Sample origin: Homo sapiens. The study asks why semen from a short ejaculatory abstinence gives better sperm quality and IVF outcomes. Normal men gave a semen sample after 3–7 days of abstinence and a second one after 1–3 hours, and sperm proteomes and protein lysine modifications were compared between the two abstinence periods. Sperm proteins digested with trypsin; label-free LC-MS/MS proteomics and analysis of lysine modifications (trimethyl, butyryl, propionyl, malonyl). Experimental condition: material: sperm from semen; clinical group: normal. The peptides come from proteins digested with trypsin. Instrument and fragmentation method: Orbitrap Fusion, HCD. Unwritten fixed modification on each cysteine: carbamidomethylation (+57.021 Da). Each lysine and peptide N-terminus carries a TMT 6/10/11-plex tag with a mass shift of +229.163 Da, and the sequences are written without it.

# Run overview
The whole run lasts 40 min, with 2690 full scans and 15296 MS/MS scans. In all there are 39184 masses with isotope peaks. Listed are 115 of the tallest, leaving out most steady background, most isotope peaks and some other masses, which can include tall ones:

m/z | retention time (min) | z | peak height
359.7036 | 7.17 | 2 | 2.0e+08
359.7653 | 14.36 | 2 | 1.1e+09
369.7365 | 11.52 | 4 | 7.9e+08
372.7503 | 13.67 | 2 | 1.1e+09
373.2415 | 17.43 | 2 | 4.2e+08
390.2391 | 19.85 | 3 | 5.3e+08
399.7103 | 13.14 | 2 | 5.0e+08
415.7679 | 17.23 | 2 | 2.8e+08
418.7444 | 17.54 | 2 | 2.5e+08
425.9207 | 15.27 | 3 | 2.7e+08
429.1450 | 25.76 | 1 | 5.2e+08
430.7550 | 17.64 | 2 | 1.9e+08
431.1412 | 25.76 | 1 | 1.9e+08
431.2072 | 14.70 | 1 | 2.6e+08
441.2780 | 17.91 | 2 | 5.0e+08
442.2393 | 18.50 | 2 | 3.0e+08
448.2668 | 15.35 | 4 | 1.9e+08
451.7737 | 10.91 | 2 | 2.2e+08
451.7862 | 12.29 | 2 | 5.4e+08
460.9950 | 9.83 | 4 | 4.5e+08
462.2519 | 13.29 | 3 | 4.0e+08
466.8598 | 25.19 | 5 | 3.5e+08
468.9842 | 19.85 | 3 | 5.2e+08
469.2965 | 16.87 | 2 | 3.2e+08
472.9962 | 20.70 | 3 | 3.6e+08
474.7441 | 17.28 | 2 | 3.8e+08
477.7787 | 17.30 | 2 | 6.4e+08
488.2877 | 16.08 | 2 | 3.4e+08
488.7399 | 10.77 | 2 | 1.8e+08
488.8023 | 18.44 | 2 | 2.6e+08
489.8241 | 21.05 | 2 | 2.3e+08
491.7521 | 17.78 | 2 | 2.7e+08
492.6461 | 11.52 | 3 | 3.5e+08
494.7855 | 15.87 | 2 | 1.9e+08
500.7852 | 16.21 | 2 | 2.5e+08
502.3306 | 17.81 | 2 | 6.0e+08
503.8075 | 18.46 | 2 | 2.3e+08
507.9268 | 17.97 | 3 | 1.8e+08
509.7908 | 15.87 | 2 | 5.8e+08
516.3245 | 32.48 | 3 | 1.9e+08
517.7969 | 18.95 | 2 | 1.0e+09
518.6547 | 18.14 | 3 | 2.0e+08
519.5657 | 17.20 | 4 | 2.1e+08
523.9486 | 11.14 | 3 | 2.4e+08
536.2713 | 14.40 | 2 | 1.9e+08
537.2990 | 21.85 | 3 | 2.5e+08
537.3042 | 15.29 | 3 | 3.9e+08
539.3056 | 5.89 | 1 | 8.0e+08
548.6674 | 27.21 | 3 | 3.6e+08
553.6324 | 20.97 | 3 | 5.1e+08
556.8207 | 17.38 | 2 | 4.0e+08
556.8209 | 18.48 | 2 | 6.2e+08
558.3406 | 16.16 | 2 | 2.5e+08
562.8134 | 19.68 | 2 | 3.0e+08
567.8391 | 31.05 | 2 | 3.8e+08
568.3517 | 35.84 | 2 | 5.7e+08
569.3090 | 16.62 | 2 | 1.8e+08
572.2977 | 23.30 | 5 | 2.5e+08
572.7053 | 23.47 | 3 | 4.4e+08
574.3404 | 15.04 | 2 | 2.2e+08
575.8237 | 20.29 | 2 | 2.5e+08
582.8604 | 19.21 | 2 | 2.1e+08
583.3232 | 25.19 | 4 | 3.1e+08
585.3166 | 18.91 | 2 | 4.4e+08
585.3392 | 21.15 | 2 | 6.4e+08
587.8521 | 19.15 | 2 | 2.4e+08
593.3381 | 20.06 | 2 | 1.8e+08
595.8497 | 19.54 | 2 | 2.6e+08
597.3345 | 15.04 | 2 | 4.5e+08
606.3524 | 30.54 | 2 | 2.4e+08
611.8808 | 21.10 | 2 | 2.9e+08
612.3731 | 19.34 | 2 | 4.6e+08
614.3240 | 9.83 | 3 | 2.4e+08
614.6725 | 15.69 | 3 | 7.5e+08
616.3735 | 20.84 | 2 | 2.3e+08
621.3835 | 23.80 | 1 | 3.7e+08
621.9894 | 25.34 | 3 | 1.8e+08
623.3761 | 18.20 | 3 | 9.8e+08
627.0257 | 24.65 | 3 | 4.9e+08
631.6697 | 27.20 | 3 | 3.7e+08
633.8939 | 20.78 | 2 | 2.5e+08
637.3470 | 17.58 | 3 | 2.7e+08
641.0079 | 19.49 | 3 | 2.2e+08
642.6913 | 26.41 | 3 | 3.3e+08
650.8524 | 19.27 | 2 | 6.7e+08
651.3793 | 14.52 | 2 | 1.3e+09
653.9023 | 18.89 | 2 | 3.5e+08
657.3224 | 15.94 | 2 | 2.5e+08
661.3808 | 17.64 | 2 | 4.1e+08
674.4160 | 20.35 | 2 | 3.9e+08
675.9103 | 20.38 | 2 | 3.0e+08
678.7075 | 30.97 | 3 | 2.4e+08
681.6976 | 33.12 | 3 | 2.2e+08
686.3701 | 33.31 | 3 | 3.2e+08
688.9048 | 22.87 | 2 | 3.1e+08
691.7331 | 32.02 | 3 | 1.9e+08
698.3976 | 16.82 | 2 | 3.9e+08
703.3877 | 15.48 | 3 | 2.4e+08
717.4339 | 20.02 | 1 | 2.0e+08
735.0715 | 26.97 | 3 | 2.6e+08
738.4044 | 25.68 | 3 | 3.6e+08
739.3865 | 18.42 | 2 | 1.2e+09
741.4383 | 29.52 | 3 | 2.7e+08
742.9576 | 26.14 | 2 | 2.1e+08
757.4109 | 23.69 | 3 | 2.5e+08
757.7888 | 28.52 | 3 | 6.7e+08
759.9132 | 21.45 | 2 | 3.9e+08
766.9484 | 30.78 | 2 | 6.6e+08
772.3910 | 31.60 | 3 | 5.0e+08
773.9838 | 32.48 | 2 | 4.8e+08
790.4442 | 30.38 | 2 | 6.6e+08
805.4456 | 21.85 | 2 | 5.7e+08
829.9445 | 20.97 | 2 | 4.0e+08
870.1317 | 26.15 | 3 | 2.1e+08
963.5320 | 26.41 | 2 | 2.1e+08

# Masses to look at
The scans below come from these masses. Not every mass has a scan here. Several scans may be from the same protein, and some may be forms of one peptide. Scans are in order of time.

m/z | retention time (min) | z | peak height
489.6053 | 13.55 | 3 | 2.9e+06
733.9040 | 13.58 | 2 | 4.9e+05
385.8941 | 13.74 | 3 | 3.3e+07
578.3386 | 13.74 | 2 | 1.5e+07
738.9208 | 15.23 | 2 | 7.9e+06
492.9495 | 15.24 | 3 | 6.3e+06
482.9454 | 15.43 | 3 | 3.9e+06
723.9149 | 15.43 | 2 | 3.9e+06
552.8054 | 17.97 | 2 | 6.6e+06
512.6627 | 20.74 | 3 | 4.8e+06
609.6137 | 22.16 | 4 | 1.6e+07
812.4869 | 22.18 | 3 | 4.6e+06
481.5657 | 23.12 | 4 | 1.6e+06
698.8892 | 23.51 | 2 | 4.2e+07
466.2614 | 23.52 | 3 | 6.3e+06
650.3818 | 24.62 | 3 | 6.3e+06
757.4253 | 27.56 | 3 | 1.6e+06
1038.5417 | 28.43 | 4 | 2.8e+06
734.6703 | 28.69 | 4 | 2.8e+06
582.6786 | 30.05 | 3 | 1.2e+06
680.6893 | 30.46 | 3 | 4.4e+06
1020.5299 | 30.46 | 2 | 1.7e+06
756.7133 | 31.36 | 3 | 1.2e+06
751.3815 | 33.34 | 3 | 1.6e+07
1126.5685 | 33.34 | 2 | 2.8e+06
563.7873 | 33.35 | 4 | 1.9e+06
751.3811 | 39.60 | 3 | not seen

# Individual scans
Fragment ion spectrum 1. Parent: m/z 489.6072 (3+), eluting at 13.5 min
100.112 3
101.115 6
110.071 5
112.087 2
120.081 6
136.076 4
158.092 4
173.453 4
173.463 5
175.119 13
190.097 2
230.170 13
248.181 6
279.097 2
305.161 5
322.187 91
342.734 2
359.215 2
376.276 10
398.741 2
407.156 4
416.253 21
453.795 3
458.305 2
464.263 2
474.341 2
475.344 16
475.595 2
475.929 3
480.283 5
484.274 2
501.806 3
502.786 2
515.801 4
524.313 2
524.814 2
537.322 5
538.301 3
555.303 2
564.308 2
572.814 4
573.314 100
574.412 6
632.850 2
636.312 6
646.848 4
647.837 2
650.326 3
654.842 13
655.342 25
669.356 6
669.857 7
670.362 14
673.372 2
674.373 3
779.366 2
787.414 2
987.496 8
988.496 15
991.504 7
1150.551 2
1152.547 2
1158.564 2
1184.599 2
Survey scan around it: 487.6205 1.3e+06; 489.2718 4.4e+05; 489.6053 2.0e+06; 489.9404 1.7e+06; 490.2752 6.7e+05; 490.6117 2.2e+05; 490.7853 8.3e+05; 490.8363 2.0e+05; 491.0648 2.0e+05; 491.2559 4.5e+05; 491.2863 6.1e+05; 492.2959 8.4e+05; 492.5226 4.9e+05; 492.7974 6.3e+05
What each peak is: 112.09 [R-17 immonium], 120.08 [F immonium], 158.09 [y(1)-17], 175.12 [y(1)], 230.17 [cleaved tag], 305.16 [y(2)-17], 322.19 [y(2)], 359.22 [b(1)], 416.25 [b(3)^2+], 480.28 [b(4)^2+], 515.80 [b(5)^2+], 564.31 [b(6)-18^2+], 573.31 [b(6)^2+], 636.31 [y(5)], 646.85 [b(7)^2+]
Candidate: EKDQADFR, 0.99

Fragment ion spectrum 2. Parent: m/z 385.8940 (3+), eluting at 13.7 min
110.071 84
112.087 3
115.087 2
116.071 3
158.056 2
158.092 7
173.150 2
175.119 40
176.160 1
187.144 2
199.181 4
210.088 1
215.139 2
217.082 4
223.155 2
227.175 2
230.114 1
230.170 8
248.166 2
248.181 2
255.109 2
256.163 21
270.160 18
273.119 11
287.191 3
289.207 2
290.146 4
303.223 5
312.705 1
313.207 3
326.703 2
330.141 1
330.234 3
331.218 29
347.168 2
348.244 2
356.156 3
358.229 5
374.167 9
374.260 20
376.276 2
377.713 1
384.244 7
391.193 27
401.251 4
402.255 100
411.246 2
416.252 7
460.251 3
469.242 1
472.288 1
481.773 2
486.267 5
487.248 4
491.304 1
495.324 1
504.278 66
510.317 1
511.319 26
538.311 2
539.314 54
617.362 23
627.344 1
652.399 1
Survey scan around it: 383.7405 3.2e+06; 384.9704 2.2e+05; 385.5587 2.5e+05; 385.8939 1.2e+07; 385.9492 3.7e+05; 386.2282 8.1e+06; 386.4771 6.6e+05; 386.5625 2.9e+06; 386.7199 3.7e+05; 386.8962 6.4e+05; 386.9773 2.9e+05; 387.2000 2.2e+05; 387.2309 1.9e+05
What each peak is: 110.07 [H immonium], 112.09 [R-17 immonium], 158.09 [y(1)-17], 175.12 [y(1)], 187.14 [internal LT-28], 199.18 [internal IL-28], 215.14 [internal LT], 217.08 [internal TD], 227.18 [internal IL], 230.17 [cleaved tag], 270.16 [b(3)^2+], 273.12 [y(2)-17], 290.15 [y(2)], 303.22 [a(1)], 326.70 [b(4)^2+], 331.22 [b(1)], 374.17 [y(3)-17], 374.26 [a(2)], 377.71 [y(6)^2+], 384.24 [b(2)-18], 391.19 [y(3)], 402.26 [b(2)], 486.27 [y(4)-18], 487.25 [y(4)-17], 504.28 [y(4)], 511.32 [a(3)], 539.31 [b(3)], 617.36 [y(5)], 652.40 [b(4)]
Candidate: TAHILTDR, 0.99

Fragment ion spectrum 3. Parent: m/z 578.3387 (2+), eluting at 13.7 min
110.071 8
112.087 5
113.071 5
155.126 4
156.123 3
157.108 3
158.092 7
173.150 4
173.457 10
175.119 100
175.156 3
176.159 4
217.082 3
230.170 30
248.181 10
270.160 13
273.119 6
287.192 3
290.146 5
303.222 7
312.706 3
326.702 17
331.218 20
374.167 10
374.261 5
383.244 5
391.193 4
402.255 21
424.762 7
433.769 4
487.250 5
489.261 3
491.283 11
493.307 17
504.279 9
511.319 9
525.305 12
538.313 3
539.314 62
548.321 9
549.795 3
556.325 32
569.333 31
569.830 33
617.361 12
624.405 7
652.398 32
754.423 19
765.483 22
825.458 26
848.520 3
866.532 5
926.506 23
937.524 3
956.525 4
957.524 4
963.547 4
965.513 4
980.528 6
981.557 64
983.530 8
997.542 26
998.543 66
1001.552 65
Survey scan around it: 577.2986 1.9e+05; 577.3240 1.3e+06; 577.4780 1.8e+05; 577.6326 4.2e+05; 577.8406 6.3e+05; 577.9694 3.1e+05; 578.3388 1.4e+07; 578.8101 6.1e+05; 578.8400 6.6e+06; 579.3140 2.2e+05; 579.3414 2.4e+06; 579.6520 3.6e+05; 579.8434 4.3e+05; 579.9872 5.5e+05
Same neutral mass as scan 2, in a different charge state and at about the same time. The peaks in common include scan 2's b(3), b(4), b(4)^2+, y(1), y(2), y(3), y(4) and y(5).
What each peak is: 110.07 [H immonium], 112.09 [R-17 immonium], 157.11 [y(1)-18], 158.09 [y(1)-17], 175.12 [y(1)], 217.08 [internal TD], 230.17 [cleaved tag], 273.12 [y(2)-17], 290.15 [y(2)], 303.22 [a(1)], 326.70 [b(4)^2+], 331.22 [b(1)], 374.17 [y(3)-17], 374.26 [a(2)], 383.24 [b(5)^2+], 391.19 [y(3)], 402.26 [b(2)], 424.76 [b(6)-18^2+], 433.77 [b(6)^2+], 487.25 [y(4)-17], 491.28 [b(7)^2+], 504.28 [y(4)], 511.32 [a(3)], 539.31 [b(3)], 569.33 [precursor-18^2+], 569.83 [precursor-17^2+], 617.36 [y(5)], 624.41 [a(4)], 652.40 [b(4)], 754.42 [y(6)], 765.48 [b(5)], 825.46 [y(7)], 848.52 [b(6)-18], 866.53 [b(6)], 963.55 [b(7)-18], 981.56 [b(7)]
Candidate: TAHILTDR, 0.99

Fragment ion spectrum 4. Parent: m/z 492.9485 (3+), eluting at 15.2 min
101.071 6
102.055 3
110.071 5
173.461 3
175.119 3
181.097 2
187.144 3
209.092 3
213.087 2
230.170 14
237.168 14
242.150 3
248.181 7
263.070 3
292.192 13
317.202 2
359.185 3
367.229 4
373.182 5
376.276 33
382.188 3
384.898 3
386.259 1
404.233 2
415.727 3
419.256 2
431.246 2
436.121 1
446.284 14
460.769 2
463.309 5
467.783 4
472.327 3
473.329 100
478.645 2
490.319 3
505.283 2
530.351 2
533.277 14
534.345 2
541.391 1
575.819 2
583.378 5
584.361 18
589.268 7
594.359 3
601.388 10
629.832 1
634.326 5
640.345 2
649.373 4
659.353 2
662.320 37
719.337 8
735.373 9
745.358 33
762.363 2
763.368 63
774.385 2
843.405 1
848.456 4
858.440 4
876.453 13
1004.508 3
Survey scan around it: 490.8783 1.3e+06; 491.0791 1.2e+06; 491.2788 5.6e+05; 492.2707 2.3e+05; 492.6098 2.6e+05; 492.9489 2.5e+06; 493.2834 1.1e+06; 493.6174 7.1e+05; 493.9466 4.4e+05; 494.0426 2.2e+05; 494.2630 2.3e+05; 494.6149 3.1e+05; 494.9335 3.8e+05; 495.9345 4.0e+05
What each peak is: 101.07 [Q immonium], 102.06 [E immonium], 230.17 [cleaved tag], 237.17 [y(2)^2+], 242.15 [internal IQ], 317.20 [b(1)], 376.28 [y(1)], 404.23 [b(2)], 473.33 [y(2)], 505.28 [a(3)], 533.28 [b(3)], 583.38 [y(3)-18], 584.36 [y(3)-17], 601.39 [y(3)], 634.33 [a(4)], 662.32 [b(4)], 735.37 [a(5)], 745.36 [b(5)-18], 763.37 [b(5)], 848.46 [a(6)], 858.44 [b(6)-18], 876.45 [b(6)], 1004.51 [b(7)]
Candidate: SSEETIQPK, 0.99

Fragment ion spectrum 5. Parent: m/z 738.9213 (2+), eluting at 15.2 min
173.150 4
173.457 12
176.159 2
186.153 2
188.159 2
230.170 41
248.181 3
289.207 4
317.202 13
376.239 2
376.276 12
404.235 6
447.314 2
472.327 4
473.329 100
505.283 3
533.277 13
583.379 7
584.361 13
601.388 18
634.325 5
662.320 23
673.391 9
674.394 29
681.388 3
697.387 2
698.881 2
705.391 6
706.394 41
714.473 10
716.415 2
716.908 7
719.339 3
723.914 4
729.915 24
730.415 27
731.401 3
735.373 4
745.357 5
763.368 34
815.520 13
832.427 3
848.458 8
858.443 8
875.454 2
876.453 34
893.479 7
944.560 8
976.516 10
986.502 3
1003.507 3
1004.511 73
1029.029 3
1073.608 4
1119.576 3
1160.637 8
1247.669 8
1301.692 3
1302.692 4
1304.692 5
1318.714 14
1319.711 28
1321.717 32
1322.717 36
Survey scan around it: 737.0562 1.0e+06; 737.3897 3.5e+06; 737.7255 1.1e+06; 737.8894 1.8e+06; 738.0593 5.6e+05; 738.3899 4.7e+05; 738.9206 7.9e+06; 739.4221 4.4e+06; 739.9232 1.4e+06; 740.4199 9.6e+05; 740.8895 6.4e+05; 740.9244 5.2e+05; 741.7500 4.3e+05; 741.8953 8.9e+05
The same neutral mass as scan 4, in a different charge state and at about the same time. Shared peaks include scan 4's b(3), b(4), b(5), b(6), b(7), y(1), y(2) and y(3).
What each peak is: 230.17 [cleaved tag], 289.21 [a(1)], 317.20 [b(1)], 376.24 [a(2)], 376.28 [y(1)], 404.24 [b(2)], 473.33 [y(2)], 505.28 [a(3)], 533.28 [b(3)], 583.38 [y(3)-18], 584.36 [y(3)-17], 601.39 [y(3)], 634.33 [a(4)], 662.32 [b(4)], 714.47 [y(4)], 729.92 [precursor-18^2+], 730.42 [precursor-18^2+ M+1], 735.37 [a(5)], 745.36 [b(5)-18], 763.37 [b(5)], 815.52 [y(5)], 848.46 [a(6)], 858.44 [b(6)-18], 876.45 [b(6)], 944.56 [y(6)], 976.52 [a(7)], 986.50 [b(7)-18], 1004.51 [b(7)], 1073.61 [y(7)], 1160.64 [y(8)]
Candidate: SSEETIQPK, 0.99

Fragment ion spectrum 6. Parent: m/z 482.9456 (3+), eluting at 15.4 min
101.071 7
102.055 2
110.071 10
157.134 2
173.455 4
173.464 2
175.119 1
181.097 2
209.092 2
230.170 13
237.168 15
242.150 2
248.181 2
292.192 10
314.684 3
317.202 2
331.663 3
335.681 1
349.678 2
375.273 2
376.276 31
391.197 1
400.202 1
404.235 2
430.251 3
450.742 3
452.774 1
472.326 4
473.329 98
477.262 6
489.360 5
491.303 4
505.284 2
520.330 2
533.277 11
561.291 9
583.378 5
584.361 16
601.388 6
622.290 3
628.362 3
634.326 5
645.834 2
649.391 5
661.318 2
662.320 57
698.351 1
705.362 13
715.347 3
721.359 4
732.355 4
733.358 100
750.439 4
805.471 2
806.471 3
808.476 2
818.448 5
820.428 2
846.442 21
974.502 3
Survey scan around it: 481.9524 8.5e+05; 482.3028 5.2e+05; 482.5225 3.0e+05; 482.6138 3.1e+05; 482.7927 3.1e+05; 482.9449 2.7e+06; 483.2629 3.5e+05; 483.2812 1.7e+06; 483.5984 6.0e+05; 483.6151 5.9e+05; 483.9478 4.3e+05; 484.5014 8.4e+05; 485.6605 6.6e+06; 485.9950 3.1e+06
What each peak is: 101.07 [Q immonium], 102.06 [E immonium], 230.17 [cleaved tag], 237.17 [y(2)^2+], 242.15 [internal IQ], 317.20 [b(1)], 376.28 [y(1)], 404.24 [b(2)], 473.33 [y(2)], 505.28 [a(3)], 533.28 [b(3)], 583.38 [y(3)-18], 584.36 [y(3)-17], 601.39 [y(3)], 634.33 [a(4)], 662.32 [b(4)], 705.36 [a(5)], 715.35 [b(5)-18], 733.36 [b(5)], 818.45 [a(6)], 846.44 [b(6)], 974.50 [b(7)]
Candidate: SSEEAIQPK, 0.99
Probable second peptide in the scan: CMTVVHDK [z=3] - 491.30 [y(2)], 622.29 [b(3)], 628.36 [y(3)], 721.36 [b(4)], 820.43 [b(5)]

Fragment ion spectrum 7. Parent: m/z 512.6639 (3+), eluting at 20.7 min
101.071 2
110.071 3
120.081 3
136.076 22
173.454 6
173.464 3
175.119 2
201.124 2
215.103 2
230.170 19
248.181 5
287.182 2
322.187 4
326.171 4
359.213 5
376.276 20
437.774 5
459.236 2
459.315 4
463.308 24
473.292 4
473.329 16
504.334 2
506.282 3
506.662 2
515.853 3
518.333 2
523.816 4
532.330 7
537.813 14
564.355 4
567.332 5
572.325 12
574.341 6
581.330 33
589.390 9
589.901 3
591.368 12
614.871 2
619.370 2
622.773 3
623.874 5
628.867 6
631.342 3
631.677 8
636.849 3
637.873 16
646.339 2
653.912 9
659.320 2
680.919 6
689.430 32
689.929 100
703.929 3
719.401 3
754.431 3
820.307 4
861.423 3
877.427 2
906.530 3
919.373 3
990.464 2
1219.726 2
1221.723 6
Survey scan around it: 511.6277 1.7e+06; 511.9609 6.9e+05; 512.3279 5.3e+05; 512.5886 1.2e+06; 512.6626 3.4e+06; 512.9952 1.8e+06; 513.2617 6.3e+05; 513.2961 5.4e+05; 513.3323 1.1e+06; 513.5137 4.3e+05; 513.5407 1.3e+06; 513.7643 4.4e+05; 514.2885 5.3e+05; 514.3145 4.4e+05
What each peak is: 120.08 [F immonium], 230.17 [cleaved tag], 359.21 [b(1)], 376.28 [y(1)], 459.32 [y(4)^2+], 473.33 [y(2)], 506.28 [b(2)], 506.66 [precursor-18^3+], 515.85 [y(5)^2+], 523.82 [b(5)-17^2+], 532.33 [b(5)^2+], 589.39 [y(6)^2+], 591.37 [a(3)], 619.37 [b(3)]
Candidate: EFLSKPK, 0.99

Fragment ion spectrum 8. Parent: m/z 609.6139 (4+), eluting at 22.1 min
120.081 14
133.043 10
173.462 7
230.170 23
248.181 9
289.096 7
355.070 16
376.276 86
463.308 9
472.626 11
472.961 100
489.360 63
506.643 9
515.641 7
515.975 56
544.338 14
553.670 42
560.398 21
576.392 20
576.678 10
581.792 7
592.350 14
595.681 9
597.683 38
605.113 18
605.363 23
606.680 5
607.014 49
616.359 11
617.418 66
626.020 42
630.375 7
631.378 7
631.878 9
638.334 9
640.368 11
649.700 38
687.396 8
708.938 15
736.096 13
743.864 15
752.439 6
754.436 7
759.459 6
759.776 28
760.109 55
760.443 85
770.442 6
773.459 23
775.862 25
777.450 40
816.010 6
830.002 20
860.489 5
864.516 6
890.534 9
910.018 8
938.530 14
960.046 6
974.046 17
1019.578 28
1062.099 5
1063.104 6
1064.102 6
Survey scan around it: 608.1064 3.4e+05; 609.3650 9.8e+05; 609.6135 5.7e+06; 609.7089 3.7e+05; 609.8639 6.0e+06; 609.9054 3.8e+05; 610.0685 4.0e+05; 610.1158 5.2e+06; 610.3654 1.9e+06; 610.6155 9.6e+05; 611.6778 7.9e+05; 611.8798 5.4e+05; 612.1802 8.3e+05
What each peak is: 133.04 [C(cam) immonium], 230.17 [cleaved tag], 289.10 [internal CGA], 376.28 [y(1)], 472.96 [b(6)^3+], 489.36 [y(2)], 515.98 [b(7)^3+], 553.67 [b(8)^3+], 560.40 [y(3)], 605.11 [precursor-18^4+], 605.36 [precursor-17^4+], 607.01 [b(9)^3+], 617.42 [y(4)], 626.02 [b(10)^3+], 649.70 [b(11)^3+], 687.40 [b(12)^3+], 708.94 [b(6)^2+], 773.46 [b(7)^2+], 777.45 [y(5)], 830.00 [b(8)^2+], 860.49 [y(11)^2+], 890.53 [y(6)], 910.02 [b(9)^2+], 938.53 [b(10)^2+], 974.05 [b(11)^2+], 1019.58 [y(7)]
Candidate: KEEKVDELCGALK, 0.99

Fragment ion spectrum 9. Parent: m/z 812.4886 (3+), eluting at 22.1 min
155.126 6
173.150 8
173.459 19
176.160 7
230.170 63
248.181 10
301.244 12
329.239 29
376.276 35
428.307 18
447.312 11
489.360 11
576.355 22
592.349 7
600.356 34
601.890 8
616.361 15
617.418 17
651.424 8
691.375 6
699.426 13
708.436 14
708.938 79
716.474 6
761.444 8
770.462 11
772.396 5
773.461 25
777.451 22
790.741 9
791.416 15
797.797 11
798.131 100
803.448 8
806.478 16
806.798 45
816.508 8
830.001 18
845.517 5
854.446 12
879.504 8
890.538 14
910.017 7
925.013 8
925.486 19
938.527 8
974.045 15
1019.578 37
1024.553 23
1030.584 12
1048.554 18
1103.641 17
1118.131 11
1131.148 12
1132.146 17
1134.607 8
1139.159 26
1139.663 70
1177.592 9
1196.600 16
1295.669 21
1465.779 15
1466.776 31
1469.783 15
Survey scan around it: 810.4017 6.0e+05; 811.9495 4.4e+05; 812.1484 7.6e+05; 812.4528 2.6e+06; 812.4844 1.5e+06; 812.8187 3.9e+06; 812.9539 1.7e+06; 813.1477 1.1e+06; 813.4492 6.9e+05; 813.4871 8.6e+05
Same neutral mass as scan 8, in a different charge state and at about the same time. The peaks in common include scan 8's b(10)^2+, b(11)^2+, y(1), y(2), y(4), y(5), y(6) and y(7).
What each peak is: 230.17 [cleaved tag], 376.28 [y(1)], 489.36 [y(2)], 601.89 [b(4)^2+], 617.42 [y(4)], 651.42 [b(5)^2+], 708.94 [b(6)^2+], 716.47 [b(2)], 773.46 [b(7)^2+], 777.45 [y(5)], 806.48 [precursor-18^3+], 830.00 [b(8)^2+], 845.52 [b(3)], 890.54 [y(6)], 910.02 [b(9)^2+], 925.01 [y(12)^2+], 938.53 [b(10)^2+], 974.05 [b(11)^2+], 1019.58 [y(7)], 1030.58 [b(12)^2+], 1134.61 [y(8)]
Candidate: KEEKVDELCGALK, 0.90

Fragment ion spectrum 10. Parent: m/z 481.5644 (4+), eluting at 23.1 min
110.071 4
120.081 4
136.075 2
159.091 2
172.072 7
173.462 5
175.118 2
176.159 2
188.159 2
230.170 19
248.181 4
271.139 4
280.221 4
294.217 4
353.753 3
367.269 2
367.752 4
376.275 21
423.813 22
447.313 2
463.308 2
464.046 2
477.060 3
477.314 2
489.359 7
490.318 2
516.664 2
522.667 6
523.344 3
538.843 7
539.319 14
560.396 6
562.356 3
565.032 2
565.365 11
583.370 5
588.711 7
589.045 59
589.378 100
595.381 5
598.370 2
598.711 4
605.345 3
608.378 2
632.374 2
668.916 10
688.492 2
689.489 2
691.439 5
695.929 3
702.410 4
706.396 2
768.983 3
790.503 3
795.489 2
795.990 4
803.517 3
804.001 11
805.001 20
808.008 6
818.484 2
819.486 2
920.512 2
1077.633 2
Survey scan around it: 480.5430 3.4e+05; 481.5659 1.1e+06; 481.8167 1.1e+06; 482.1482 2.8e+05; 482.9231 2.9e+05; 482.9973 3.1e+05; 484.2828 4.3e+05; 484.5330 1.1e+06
What each peak is: 120.08 [F immonium], 230.17 [cleaved tag], 294.22 [b(1)^2+], 367.27 [y(2)^2+], 367.75 [b(2)^2+], 376.28 [y(1)], 423.81 [y(3)^2+], 477.06 [precursor-18^4+], 477.31 [precursor-17^4+], 516.66 [b(7)^3+], 538.84 [y(5)^2+], 539.32 [b(5)^2+], 595.38 [y(6)^2+], 668.92 [y(7)^2+], 1077.63 [b(5)]
Candidate: KFLDDIKK, 0.99

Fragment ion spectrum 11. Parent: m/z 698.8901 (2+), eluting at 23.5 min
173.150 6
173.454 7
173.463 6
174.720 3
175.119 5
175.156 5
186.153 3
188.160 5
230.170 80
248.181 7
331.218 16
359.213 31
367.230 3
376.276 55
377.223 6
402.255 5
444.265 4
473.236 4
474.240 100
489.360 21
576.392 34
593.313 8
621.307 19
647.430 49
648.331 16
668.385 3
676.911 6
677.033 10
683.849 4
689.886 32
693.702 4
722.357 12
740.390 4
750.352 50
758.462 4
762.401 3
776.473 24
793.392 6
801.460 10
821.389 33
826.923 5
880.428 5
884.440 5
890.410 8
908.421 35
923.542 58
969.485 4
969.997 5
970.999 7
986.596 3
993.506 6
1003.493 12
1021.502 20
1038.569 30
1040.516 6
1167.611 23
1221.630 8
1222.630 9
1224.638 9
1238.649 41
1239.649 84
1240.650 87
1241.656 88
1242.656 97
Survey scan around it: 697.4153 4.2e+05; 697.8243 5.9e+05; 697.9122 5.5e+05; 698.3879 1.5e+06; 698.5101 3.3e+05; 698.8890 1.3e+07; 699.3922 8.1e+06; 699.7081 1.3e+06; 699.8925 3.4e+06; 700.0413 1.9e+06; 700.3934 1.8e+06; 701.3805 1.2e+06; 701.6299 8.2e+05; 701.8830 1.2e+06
What each peak is: 230.17 [cleaved tag], 331.22 [a(1)], 359.21 [b(1)], 376.28 [y(1)], 474.24 [b(2)], 489.36 [y(2)], 576.39 [y(3)], 593.31 [a(3)], 621.31 [b(3)], 647.43 [y(4)], 689.89 [precursor-18^2+], 722.36 [a(4)], 750.35 [b(4)], 758.46 [y(5)-18], 776.47 [y(5)], 793.39 [a(5)], 821.39 [b(5)], 880.43 [a(6)], 890.41 [b(6)-18], 908.42 [b(6)], 923.54 [y(6)], 993.51 [a(7)], 1003.49 [b(7)-18], 1021.50 [b(7)], 1038.57 [y(7)]
Candidate: EDFEASLK, 0.99

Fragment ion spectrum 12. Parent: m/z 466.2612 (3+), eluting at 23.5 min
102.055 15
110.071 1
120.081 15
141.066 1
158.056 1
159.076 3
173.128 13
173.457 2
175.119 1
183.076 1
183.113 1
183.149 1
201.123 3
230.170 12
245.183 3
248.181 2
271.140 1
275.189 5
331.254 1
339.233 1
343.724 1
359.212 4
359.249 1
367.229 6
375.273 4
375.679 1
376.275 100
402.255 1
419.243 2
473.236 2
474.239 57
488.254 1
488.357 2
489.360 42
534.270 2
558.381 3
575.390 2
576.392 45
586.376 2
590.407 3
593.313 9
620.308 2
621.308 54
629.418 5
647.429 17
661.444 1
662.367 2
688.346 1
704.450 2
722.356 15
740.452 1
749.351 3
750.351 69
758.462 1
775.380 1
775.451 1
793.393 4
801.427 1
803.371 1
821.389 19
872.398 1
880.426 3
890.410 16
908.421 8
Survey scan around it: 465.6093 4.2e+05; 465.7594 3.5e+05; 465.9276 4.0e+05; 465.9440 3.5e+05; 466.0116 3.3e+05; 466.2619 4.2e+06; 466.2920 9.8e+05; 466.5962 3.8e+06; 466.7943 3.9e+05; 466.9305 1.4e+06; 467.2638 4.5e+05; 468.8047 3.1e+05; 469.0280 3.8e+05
Same neutral mass as scan 11, at another charge and at about the same time. Recurring here: scan 11's b(3), b(4), b(5), b(6), y(1), y(2), y(3) and y(4).
What each peak is: 102.06 [E immonium], 120.08 [F immonium], 141.07 [internal AS-18], 159.08 [internal AS], 173.13 [internal SL-28], 183.11 [internal SL-18], 201.12 [internal SL], 230.17 [cleaved tag], 245.18 [y(2)^2+], 359.21 [b(1)], 359.25 [y(1)-17], 376.28 [y(1)], 474.24 [b(2)], 489.36 [y(2)], 558.38 [y(3)-18], 576.39 [y(3)], 593.31 [a(3)], 621.31 [b(3)], 629.42 [y(4)-18], 647.43 [y(4)], 722.36 [a(4)], 750.35 [b(4)], 758.46 [y(5)-18], 793.39 [a(5)], 803.37 [b(5)-18], 821.39 [b(5)], 880.43 [a(6)], 890.41 [b(6)-18], 908.42 [b(6)]
Candidate: EDFEASLK, 0.99

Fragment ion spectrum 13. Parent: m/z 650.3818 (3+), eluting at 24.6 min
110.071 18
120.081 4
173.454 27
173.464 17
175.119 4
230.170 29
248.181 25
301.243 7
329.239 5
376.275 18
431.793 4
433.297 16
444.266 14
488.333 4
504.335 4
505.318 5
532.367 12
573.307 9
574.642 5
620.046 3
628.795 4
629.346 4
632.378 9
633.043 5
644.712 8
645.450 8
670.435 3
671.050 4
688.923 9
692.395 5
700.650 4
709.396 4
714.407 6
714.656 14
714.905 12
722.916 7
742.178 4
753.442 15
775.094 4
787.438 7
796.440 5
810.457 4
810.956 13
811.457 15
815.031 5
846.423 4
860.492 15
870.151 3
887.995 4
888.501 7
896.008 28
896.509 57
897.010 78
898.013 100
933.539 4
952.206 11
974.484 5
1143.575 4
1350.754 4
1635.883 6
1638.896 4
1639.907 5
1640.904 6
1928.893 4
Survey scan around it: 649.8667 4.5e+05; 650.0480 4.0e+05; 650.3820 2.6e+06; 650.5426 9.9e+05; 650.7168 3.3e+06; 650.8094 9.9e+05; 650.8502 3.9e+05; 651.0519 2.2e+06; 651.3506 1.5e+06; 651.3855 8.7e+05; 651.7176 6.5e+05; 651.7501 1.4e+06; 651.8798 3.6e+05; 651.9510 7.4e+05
What each peak is: 230.17 [cleaved tag], 301.24 [a(1)], 329.24 [b(1)], 376.28 [y(1)], 431.79 [y(3)^2+], 444.27 [b(2)], 488.33 [y(4)^2+], 505.32 [y(2)], 573.31 [b(3)], 632.38 [y(7)^2+], 644.71 [precursor-17^3+], 688.92 [y(8)^2+], 714.41 [b(9)-17^2+], 722.92 [b(9)^2+], 753.44 [y(9)^2+], 787.44 [b(10)^2+], 810.96 [y(10)^2+], 811.46 [y(10)^2+ M+1], 846.42 [b(5)], 974.48 [b(7)]
Candidate: VDELCGALKEK, 0.99

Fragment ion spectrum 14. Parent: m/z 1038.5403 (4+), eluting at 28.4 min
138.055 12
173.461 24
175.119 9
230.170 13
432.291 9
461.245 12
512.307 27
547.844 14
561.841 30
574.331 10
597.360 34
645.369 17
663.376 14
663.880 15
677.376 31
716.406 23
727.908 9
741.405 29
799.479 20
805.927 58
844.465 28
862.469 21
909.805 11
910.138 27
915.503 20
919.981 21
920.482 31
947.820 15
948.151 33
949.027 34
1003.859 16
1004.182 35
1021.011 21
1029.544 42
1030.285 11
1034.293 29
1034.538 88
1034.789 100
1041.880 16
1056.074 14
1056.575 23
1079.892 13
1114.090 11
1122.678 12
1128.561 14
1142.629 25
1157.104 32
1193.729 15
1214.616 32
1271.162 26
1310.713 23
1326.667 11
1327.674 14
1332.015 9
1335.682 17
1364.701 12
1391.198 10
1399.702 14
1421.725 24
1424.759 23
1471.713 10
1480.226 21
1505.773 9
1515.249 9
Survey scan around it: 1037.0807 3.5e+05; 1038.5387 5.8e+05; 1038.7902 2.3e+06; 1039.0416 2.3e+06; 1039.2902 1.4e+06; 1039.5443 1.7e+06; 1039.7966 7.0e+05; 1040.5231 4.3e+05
What each peak is: 175.12 [y(1)], 230.17 [cleaved tag], 432.29 [b(3)^2+], 461.25 [y(4)], 512.31 [b(4)^2+], 561.84 [b(5)^2+], 574.33 [y(5)], 597.36 [b(6)^2+], 645.37 [y(6)], 677.38 [b(7)^2+], 716.41 [y(7)], 741.41 [b(8)^2+], 805.93 [b(9)^2+], 844.47 [y(8)], 862.47 [b(10)^2+], 909.81 [b(17)^3+], 910.14 [b(17)^3+ M+1], 915.50 [y(9)], 919.98 [b(11)^2+], 920.48 [b(11)^2+ M+1], 947.82 [b(18)^3+], 948.15 [b(18)^3+ M+1], 949.03 [y(16)^2+], 1021.01 [b(13)^2+], 1029.54 [y(10)], 1034.29 [precursor-17^4+], 1034.54 [precursor-17^4+ M+1], 1034.79 [precursor-17^4+ M+2], 1056.07 [y(18)^2+], 1056.58 [y(18)^2+ M+1], 1122.68 [b(5)], 1142.63 [y(11)], 1157.10 [y(20)^2+], 1214.62 [y(21)^2+], 1271.16 [y(22)^2+], 1310.71 [y(13)], 1326.67 [y(23)-18^2+], 1335.68 [y(23)^2+], 1391.20 [y(24)-17^2+], 1399.70 [y(24)^2+], 1424.76 [y(14)], 1515.25 [y(26)^2+]
Candidate: KIYCVACQELDSDVDKDNPALNAQAALSQAR, 0.99

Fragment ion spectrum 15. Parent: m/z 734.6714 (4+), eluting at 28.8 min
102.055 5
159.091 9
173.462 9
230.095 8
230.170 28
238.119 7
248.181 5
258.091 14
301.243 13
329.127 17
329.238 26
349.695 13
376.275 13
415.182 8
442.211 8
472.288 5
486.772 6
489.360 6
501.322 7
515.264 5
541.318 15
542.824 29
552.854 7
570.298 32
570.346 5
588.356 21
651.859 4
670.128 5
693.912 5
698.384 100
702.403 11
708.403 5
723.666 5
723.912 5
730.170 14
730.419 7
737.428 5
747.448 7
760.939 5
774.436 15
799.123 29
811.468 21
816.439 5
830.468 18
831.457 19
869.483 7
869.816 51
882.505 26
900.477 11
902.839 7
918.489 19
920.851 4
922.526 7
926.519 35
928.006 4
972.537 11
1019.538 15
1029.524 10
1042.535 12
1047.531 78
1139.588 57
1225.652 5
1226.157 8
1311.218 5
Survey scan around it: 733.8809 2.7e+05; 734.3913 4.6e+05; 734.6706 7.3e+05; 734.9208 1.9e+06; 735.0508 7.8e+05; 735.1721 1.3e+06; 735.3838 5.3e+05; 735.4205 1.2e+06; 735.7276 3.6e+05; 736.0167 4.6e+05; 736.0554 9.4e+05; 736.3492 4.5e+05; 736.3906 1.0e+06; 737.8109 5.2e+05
What each peak is: 102.06 [E immonium], 159.09 [W immonium], 230.17 [cleaved tag], 301.24 [a(1)], 329.24 [b(1)], 376.28 [y(1)], 489.36 [y(2)], 541.32 [b(3)], 542.82 [b(6)^2+], 552.85 [y(5)^2+], 570.35 [internal PDK], 651.86 [b(8)^2+], 708.40 [b(9)^2+], 730.17 [precursor-18^4+], 730.42 [b(13)^3+], 747.45 [y(4)], 760.94 [y(8)^2+], 774.44 [internal TWEK], 799.12 [y(14)^3+], 816.44 [b(15)^3+], 869.82 [y(16)^3+], 926.52 [y(11)^2+]
Candidate: VPDKADSMLTWEKEELK, 0.99

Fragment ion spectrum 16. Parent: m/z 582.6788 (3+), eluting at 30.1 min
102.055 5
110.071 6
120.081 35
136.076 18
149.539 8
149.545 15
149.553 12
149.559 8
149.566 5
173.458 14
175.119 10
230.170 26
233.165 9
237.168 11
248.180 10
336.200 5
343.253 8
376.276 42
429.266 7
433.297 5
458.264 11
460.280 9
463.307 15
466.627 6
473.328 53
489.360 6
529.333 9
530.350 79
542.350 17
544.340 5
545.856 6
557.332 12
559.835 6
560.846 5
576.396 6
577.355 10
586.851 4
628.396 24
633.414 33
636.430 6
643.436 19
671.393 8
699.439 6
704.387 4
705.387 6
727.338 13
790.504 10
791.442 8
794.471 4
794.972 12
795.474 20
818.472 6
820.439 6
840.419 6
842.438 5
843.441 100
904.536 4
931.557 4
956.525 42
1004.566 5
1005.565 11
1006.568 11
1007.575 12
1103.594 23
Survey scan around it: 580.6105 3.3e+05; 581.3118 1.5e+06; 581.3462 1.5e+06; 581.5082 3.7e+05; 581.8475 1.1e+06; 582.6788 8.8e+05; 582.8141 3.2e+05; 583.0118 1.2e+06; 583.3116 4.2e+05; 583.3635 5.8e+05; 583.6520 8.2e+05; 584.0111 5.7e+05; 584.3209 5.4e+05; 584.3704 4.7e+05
What each peak is: none made
Candidate: unknown

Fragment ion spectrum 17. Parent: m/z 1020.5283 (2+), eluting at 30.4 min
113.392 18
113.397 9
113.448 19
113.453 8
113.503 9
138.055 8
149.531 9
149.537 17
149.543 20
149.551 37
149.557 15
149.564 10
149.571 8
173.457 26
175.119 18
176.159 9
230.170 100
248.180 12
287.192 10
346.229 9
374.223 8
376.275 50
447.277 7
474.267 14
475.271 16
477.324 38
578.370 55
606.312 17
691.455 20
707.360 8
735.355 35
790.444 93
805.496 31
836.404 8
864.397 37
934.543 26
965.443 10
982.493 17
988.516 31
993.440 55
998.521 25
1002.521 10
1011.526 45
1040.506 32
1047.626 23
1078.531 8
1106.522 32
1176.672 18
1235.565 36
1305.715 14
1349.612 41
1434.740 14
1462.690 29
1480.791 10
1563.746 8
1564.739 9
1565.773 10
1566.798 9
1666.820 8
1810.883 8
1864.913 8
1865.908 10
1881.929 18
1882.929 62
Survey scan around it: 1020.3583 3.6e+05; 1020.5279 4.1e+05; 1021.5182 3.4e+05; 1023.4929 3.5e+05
What each peak is: 230.17 [cleaved tag], 287.19 [b(1)], 346.23 [a(2)], 374.22 [b(2)], 376.28 [y(1)], 447.28 [a(3)], 475.27 [b(3)], 477.32 [y(2)], 578.37 [y(3)], 606.31 [b(4)], 691.46 [y(4)], 707.36 [a(5)], 735.36 [b(5)], 805.50 [y(5)], 836.40 [a(6)], 864.40 [b(6)], 934.54 [y(6)], 965.44 [a(7)], 993.44 [b(7)], 1011.53 [precursor-18^2+], 1047.63 [y(7)], 1078.53 [a(8)], 1106.52 [b(8)], 1176.67 [y(8)], 1235.57 [b(9)], 1305.72 [y(9)], 1349.61 [b(10)], 1434.74 [y(10)], 1462.69 [b(11)], 1563.75 [b(12)], 1564.74 [b(12) M+1]
Candidate: GSTMEEELENITTK, 0.99

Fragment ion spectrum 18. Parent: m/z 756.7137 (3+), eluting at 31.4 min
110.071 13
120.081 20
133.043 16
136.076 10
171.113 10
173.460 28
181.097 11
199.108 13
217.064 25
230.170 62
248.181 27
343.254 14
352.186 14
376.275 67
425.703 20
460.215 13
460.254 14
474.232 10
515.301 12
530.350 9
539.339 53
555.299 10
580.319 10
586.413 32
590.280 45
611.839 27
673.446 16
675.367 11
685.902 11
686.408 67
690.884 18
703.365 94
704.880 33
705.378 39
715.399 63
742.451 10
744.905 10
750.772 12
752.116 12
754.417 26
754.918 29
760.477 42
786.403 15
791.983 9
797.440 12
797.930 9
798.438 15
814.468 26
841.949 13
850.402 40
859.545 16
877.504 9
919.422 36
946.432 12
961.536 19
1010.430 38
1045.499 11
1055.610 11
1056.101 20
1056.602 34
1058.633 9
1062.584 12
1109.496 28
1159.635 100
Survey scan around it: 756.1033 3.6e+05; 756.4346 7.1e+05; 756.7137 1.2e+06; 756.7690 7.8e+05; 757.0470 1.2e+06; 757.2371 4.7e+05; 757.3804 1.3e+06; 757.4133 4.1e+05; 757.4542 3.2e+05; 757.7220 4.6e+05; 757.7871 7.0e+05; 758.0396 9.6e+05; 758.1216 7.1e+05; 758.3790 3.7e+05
What each peak is: 120.08 [F immonium], 133.04 [C(cam) immonium], 136.08 [Y immonium], 171.11 [internal PT-28], 181.10 [internal PT-18], 199.11 [internal PT], 230.17 [cleaved tag], 376.28 [y(1)], 474.23 [internal PTFQ], 539.34 [y(2)], 580.32 [y(7)^2+], 590.28 [b(3)], 675.37 [a(4)], 686.41 [y(3)], 703.37 [b(4)], 786.40 [b(5)-64], 797.44 [y(4)-17], 814.47 [y(4)], 850.40 [b(5)], 946.43 [b(6)-64], 961.54 [y(5)], 1010.43 [b(6)], 1045.50 [b(7)-64], 1062.58 [y(6)], 1109.50 [b(7)], 1159.64 [y(7)]
Candidate: ECAIM(+15.99)CVPTFQFYK, 0.99

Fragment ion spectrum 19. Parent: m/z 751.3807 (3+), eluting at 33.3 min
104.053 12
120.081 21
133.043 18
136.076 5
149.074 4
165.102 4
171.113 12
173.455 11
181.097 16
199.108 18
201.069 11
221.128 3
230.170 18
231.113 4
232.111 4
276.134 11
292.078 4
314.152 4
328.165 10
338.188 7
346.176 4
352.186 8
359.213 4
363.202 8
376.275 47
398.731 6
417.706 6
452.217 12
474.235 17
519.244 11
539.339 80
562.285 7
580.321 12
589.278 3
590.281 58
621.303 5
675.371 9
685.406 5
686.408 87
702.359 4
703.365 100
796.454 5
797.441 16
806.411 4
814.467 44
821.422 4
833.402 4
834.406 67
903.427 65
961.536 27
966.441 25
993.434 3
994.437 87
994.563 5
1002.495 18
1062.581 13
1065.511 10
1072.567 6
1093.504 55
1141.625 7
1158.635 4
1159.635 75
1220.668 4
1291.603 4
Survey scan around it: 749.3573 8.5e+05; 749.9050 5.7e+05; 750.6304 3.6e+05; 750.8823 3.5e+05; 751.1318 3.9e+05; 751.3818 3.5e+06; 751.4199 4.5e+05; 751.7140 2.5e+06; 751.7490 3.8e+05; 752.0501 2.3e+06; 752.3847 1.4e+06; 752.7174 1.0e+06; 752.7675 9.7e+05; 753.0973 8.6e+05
Compared with scan 18, this peptide measures about 16.00 Da lighter. Shared peaks include that scan's y(1), y(2), y(3), y(4), y(5), y(6), y(7) and y(7)^2+. Moved by the same mass: scan 18's b(5) to 834.41, b(6) to 994.44, b(7) to 1093.50.
What each peak is: 104.05 [M immonium], 120.08 [F immonium], 133.04 [C(cam) immonium], 136.08 [Y immonium], 171.11 [internal PT-28], 181.10 [internal PT-18], 199.11 [internal PT], 230.17 [cleaved tag], 276.13 [internal FQ], 292.08 [internal MC], 328.17 [internal PTF-18], 346.18 [internal PTF], 359.21 [b(1)], 376.28 [y(1)], 474.24 [internal PTFQ], 519.24 [b(2)], 539.34 [y(2)], 562.29 [a(3)], 580.32 [y(7)^2+], 590.28 [b(3)], 621.30 [internal PTFQF], 675.37 [a(4)], 686.41 [y(3)], 703.37 [b(4)], 796.45 [y(4)-18], 797.44 [y(4)-17], 806.41 [a(5)], 814.47 [y(4)], 834.41 [b(5)], 961.54 [y(5)], 966.44 [a(6)], 994.44 [b(6)], 1062.58 [y(6)], 1065.51 [a(7)], 1093.50 [b(7)], 1141.63 [y(7)-18], 1159.64 [y(7)], 1291.60 [b(9)]
Candidate: ECAIMCVPTFQFYK, 0.99

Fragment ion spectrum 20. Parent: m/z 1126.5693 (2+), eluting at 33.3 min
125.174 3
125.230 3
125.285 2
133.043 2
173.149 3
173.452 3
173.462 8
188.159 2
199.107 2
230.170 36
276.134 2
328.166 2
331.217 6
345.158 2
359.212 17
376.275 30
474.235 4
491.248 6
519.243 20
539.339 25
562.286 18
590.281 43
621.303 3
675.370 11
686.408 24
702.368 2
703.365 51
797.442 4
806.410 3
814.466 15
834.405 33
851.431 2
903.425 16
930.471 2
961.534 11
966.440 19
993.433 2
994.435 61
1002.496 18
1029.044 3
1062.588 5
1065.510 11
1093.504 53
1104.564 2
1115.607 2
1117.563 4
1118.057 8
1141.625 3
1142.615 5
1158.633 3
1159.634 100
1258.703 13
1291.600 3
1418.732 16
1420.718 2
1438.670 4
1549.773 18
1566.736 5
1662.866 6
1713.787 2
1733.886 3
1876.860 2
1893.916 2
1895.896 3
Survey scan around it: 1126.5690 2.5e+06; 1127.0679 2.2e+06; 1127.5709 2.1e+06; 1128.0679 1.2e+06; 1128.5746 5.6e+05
The same neutral mass as scan 19, in a different charge state and at about the same time. Shared peaks include that scan's b(9), y(1), y(2), y(3), y(4), y(5), y(6) and y(7).
What each peak is: 133.04 [C(cam) immonium], 199.11 [internal PT], 230.17 [cleaved tag], 276.13 [internal FQ], 331.22 [a(1)], 345.16 [internal CAI], 359.21 [b(1)], 376.28 [y(1)], 474.24 [internal PTFQ], 491.25 [a(2)], 519.24 [b(2)], 539.34 [y(2)], 562.29 [a(3)], 590.28 [b(3)], 621.30 [internal PTFQF], 675.37 [a(4)], 686.41 [y(3)], 703.37 [b(4)], 797.44 [y(4)-17], 806.41 [a(5)], 814.47 [y(4)], 834.41 [b(5)], 961.53 [y(5)], 966.44 [a(6)], 994.44 [b(6)], 1062.59 [y(6)], 1065.51 [a(7)], 1093.50 [b(7)], 1117.56 [precursor-18^2+], 1118.06 [precursor-17^2+], 1141.63 [y(7)-18], 1142.62 [y(7)-17], 1159.63 [y(7)], 1258.70 [y(8)], 1291.60 [b(9)], 1418.73 [y(9)], 1438.67 [b(10)], 1549.77 [y(10)], 1566.74 [b(11)], 1662.87 [y(11)], 1713.79 [b(12)], 1733.89 [y(12)], 1876.86 [b(13)], 1893.92 [y(13)]
Candidate: ECAIMCVPTFQFYK, 0.99

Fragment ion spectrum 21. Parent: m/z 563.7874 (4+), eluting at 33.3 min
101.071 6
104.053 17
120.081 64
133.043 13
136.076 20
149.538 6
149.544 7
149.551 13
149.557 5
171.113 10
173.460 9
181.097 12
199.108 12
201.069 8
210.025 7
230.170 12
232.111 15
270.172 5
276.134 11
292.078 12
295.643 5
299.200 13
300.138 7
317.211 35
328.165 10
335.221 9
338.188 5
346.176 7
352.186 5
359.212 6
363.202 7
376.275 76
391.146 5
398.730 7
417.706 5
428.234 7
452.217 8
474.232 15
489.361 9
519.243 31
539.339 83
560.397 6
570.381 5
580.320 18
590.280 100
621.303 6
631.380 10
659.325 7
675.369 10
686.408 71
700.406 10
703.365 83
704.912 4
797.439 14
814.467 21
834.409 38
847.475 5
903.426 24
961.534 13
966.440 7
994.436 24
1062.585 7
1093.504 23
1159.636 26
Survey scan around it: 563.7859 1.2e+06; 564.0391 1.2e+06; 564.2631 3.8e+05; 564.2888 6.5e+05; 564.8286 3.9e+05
Same neutral mass as scan 19, at another charge and at about the same time. The peaks in common include scan 19's y(1), y(2), y(3), y(4), y(5), y(6), y(7) and y(7)^2+.
What each peak is: 101.07 [Q immonium], 104.05 [M immonium], 120.08 [F immonium], 133.04 [C(cam) immonium], 136.08 [Y immonium], 171.11 [internal PT-28], 181.10 [internal PT-18], 199.11 [internal PT], 230.17 [cleaved tag], 270.17 [y(2)^2+], 276.13 [internal FQ], 292.08 [internal MC], 328.17 [internal PTF-18], 346.18 [internal PTF], 359.21 [b(1)], 376.28 [y(1)], 391.15 [internal MCV], 474.23 [internal PTFQ], 519.24 [b(2)], 539.34 [y(2)], 580.32 [y(7)^2+], 590.28 [b(3)], 621.30 [internal PTFQF], 675.37 [a(4)], 686.41 [y(3)], 703.37 [b(4)], 797.44 [y(4)-17], 814.47 [y(4)], 834.41 [b(5)], 961.53 [y(5)], 966.44 [a(6)], 994.44 [b(6)], 1062.59 [y(6)], 1093.50 [b(7)], 1159.64 [y(7)]
Candidate: ECAIMCVPTFQFYK, 0.99

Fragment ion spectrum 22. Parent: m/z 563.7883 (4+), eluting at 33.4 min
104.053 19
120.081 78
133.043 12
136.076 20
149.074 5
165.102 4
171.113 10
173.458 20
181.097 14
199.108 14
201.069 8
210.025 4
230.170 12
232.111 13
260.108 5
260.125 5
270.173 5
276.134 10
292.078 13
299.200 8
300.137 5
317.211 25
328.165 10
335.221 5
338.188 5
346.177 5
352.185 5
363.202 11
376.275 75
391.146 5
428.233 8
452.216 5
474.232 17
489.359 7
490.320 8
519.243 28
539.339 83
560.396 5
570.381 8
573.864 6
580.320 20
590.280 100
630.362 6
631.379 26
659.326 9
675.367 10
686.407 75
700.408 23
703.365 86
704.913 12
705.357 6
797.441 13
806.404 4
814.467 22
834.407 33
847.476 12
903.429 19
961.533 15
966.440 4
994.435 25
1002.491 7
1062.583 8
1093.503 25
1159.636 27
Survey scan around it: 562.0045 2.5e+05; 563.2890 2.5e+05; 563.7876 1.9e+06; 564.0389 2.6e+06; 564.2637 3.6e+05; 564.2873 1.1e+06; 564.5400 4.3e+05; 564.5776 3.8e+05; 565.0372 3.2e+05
The same neutral mass as scan 20, at another charge and at about the same time. The peaks in common include that scan's b(7), y(1), y(2), y(3), y(4), y(5), y(6) and y(7).
What each peak is: 104.05 [M immonium], 120.08 [F immonium], 133.04 [C(cam) immonium], 136.08 [Y immonium], 171.11 [internal PT-28], 181.10 [internal PT-18], 199.11 [internal PT], 230.17 [cleaved tag], 232.11 [internal CV-28], 260.11 [internal CV], 270.17 [y(2)^2+], 276.13 [internal FQ], 292.08 [internal MC], 328.17 [internal PTF-18], 346.18 [internal PTF], 376.28 [y(1)], 391.15 [internal MCV], 474.23 [internal PTFQ], 519.24 [b(2)], 539.34 [y(2)], 580.32 [y(7)^2+], 590.28 [b(3)], 675.37 [a(4)], 686.41 [y(3)], 703.37 [b(4)], 797.44 [y(4)-17], 814.47 [y(4)], 834.41 [b(5)], 961.53 [y(5)], 966.44 [a(6)], 994.44 [b(6)], 1062.58 [y(6)], 1093.50 [b(7)], 1159.64 [y(7)]
Candidate: ECAIMCVPTFQFYK, 0.99

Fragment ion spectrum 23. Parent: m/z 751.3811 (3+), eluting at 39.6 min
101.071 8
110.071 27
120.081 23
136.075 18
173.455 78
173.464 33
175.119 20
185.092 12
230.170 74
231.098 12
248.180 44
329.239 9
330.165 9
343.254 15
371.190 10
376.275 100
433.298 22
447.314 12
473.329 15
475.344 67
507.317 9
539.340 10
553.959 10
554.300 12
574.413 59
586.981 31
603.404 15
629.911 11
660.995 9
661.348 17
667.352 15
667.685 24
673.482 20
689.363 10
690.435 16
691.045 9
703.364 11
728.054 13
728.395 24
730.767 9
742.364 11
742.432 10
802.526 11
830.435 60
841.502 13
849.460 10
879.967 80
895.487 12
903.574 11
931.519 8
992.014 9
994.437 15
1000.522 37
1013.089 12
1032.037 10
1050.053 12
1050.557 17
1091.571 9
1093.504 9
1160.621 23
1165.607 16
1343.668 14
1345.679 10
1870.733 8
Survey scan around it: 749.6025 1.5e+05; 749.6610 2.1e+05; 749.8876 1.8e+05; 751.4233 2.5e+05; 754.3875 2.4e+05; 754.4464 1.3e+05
Same neutral mass as scan 21, at another charge, but 6 min later. The peaks in common include that scan's b(4), b(6), b(7), y(1) and y(2).
What each peak is: 101.07 [Q immonium], 120.08 [F immonium], 136.08 [Y immonium], 230.17 [cleaved tag], 376.28 [y(1)], 539.34 [y(2)], 703.36 [b(4)], 994.44 [b(6)], 1093.50 [b(7)]
Candidate: ECAIMCVPTFQFYK, 0.90

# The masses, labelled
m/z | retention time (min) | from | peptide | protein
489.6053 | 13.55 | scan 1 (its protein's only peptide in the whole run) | EKDQADFR | FUBP3 (rests on one peptide)
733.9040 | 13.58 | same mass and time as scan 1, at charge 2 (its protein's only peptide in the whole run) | EKDQADFR | FUBP3 (rests on one peptide)
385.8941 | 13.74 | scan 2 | TAHILTDR | TEKTL1
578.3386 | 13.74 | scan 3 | TAHILTDR | TEKTL1
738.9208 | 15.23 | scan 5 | SSEETIQPK | TXNDC2
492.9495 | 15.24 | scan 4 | SSEETIQPK | TXNDC2
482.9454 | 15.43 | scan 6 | SSEEAIQPK | TXNDC2
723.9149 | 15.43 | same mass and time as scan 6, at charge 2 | SSEEAIQPK | TXNDC2
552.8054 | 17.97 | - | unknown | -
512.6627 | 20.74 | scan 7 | EFLSKPK | PLA2G4A
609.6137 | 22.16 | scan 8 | KEEKVDELCGALK | TXNDC2
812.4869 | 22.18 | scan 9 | KEEKVDELCGALK | TXNDC2
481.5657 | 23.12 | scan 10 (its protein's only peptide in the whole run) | KFLDDIKK | UBE2O (rests on one peptide)
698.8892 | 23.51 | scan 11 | EDFEASLK | TXNDC2
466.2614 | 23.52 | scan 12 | EDFEASLK | TXNDC2
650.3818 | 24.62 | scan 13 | VDELCGALKEK | TXNDC2
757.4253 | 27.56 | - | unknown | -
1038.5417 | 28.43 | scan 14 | KIYCVACQELDSDVDKDNPALNAQAALSQAR | ZNRD2
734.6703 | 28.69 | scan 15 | VPDKADSMLTWEKEELK | TEKTL1
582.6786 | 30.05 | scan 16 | unknown | -
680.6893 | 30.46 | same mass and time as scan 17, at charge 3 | GSTMEEELENITTK | PLA2G4A
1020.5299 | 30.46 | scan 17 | GSTMEEELENITTK | PLA2G4A
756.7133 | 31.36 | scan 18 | ECAIM(+15.99)CVPTFQFYK | TXNDC2
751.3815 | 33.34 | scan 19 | ECAIMCVPTFQFYK | TXNDC2
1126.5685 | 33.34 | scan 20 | ECAIMCVPTFQFYK | TXNDC2
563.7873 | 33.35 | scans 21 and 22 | ECAIMCVPTFQFYK | TXNDC2
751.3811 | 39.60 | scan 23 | ECAIMCVPTFQFYK | TXNDC2

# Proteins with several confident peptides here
- Scans 2, 3 and 15: 2 peptides of Tektin-like protein 1 (TEKTL1, Q8IYK2). These scans cover residues 31-38 and 191-207 of its 499 residues.
- Scans 4, 5, 6, 8, 9, 11, 12, 13, 18, 19, 20, 21, 22 and 23: 6 peptides of Thioredoxin domain-containing protein 2 (TXNDC2, Q86VQ3). These scans cover residues 107-115, 197-205, 457-464 and 516-544 of its 553 residues.
- Scans 7 and 17: 2 peptides of Cytosolic phospholipase A2 (PLA2G4A, P47712). These scans cover residues 414-427 and 742-748 of its 749 residues.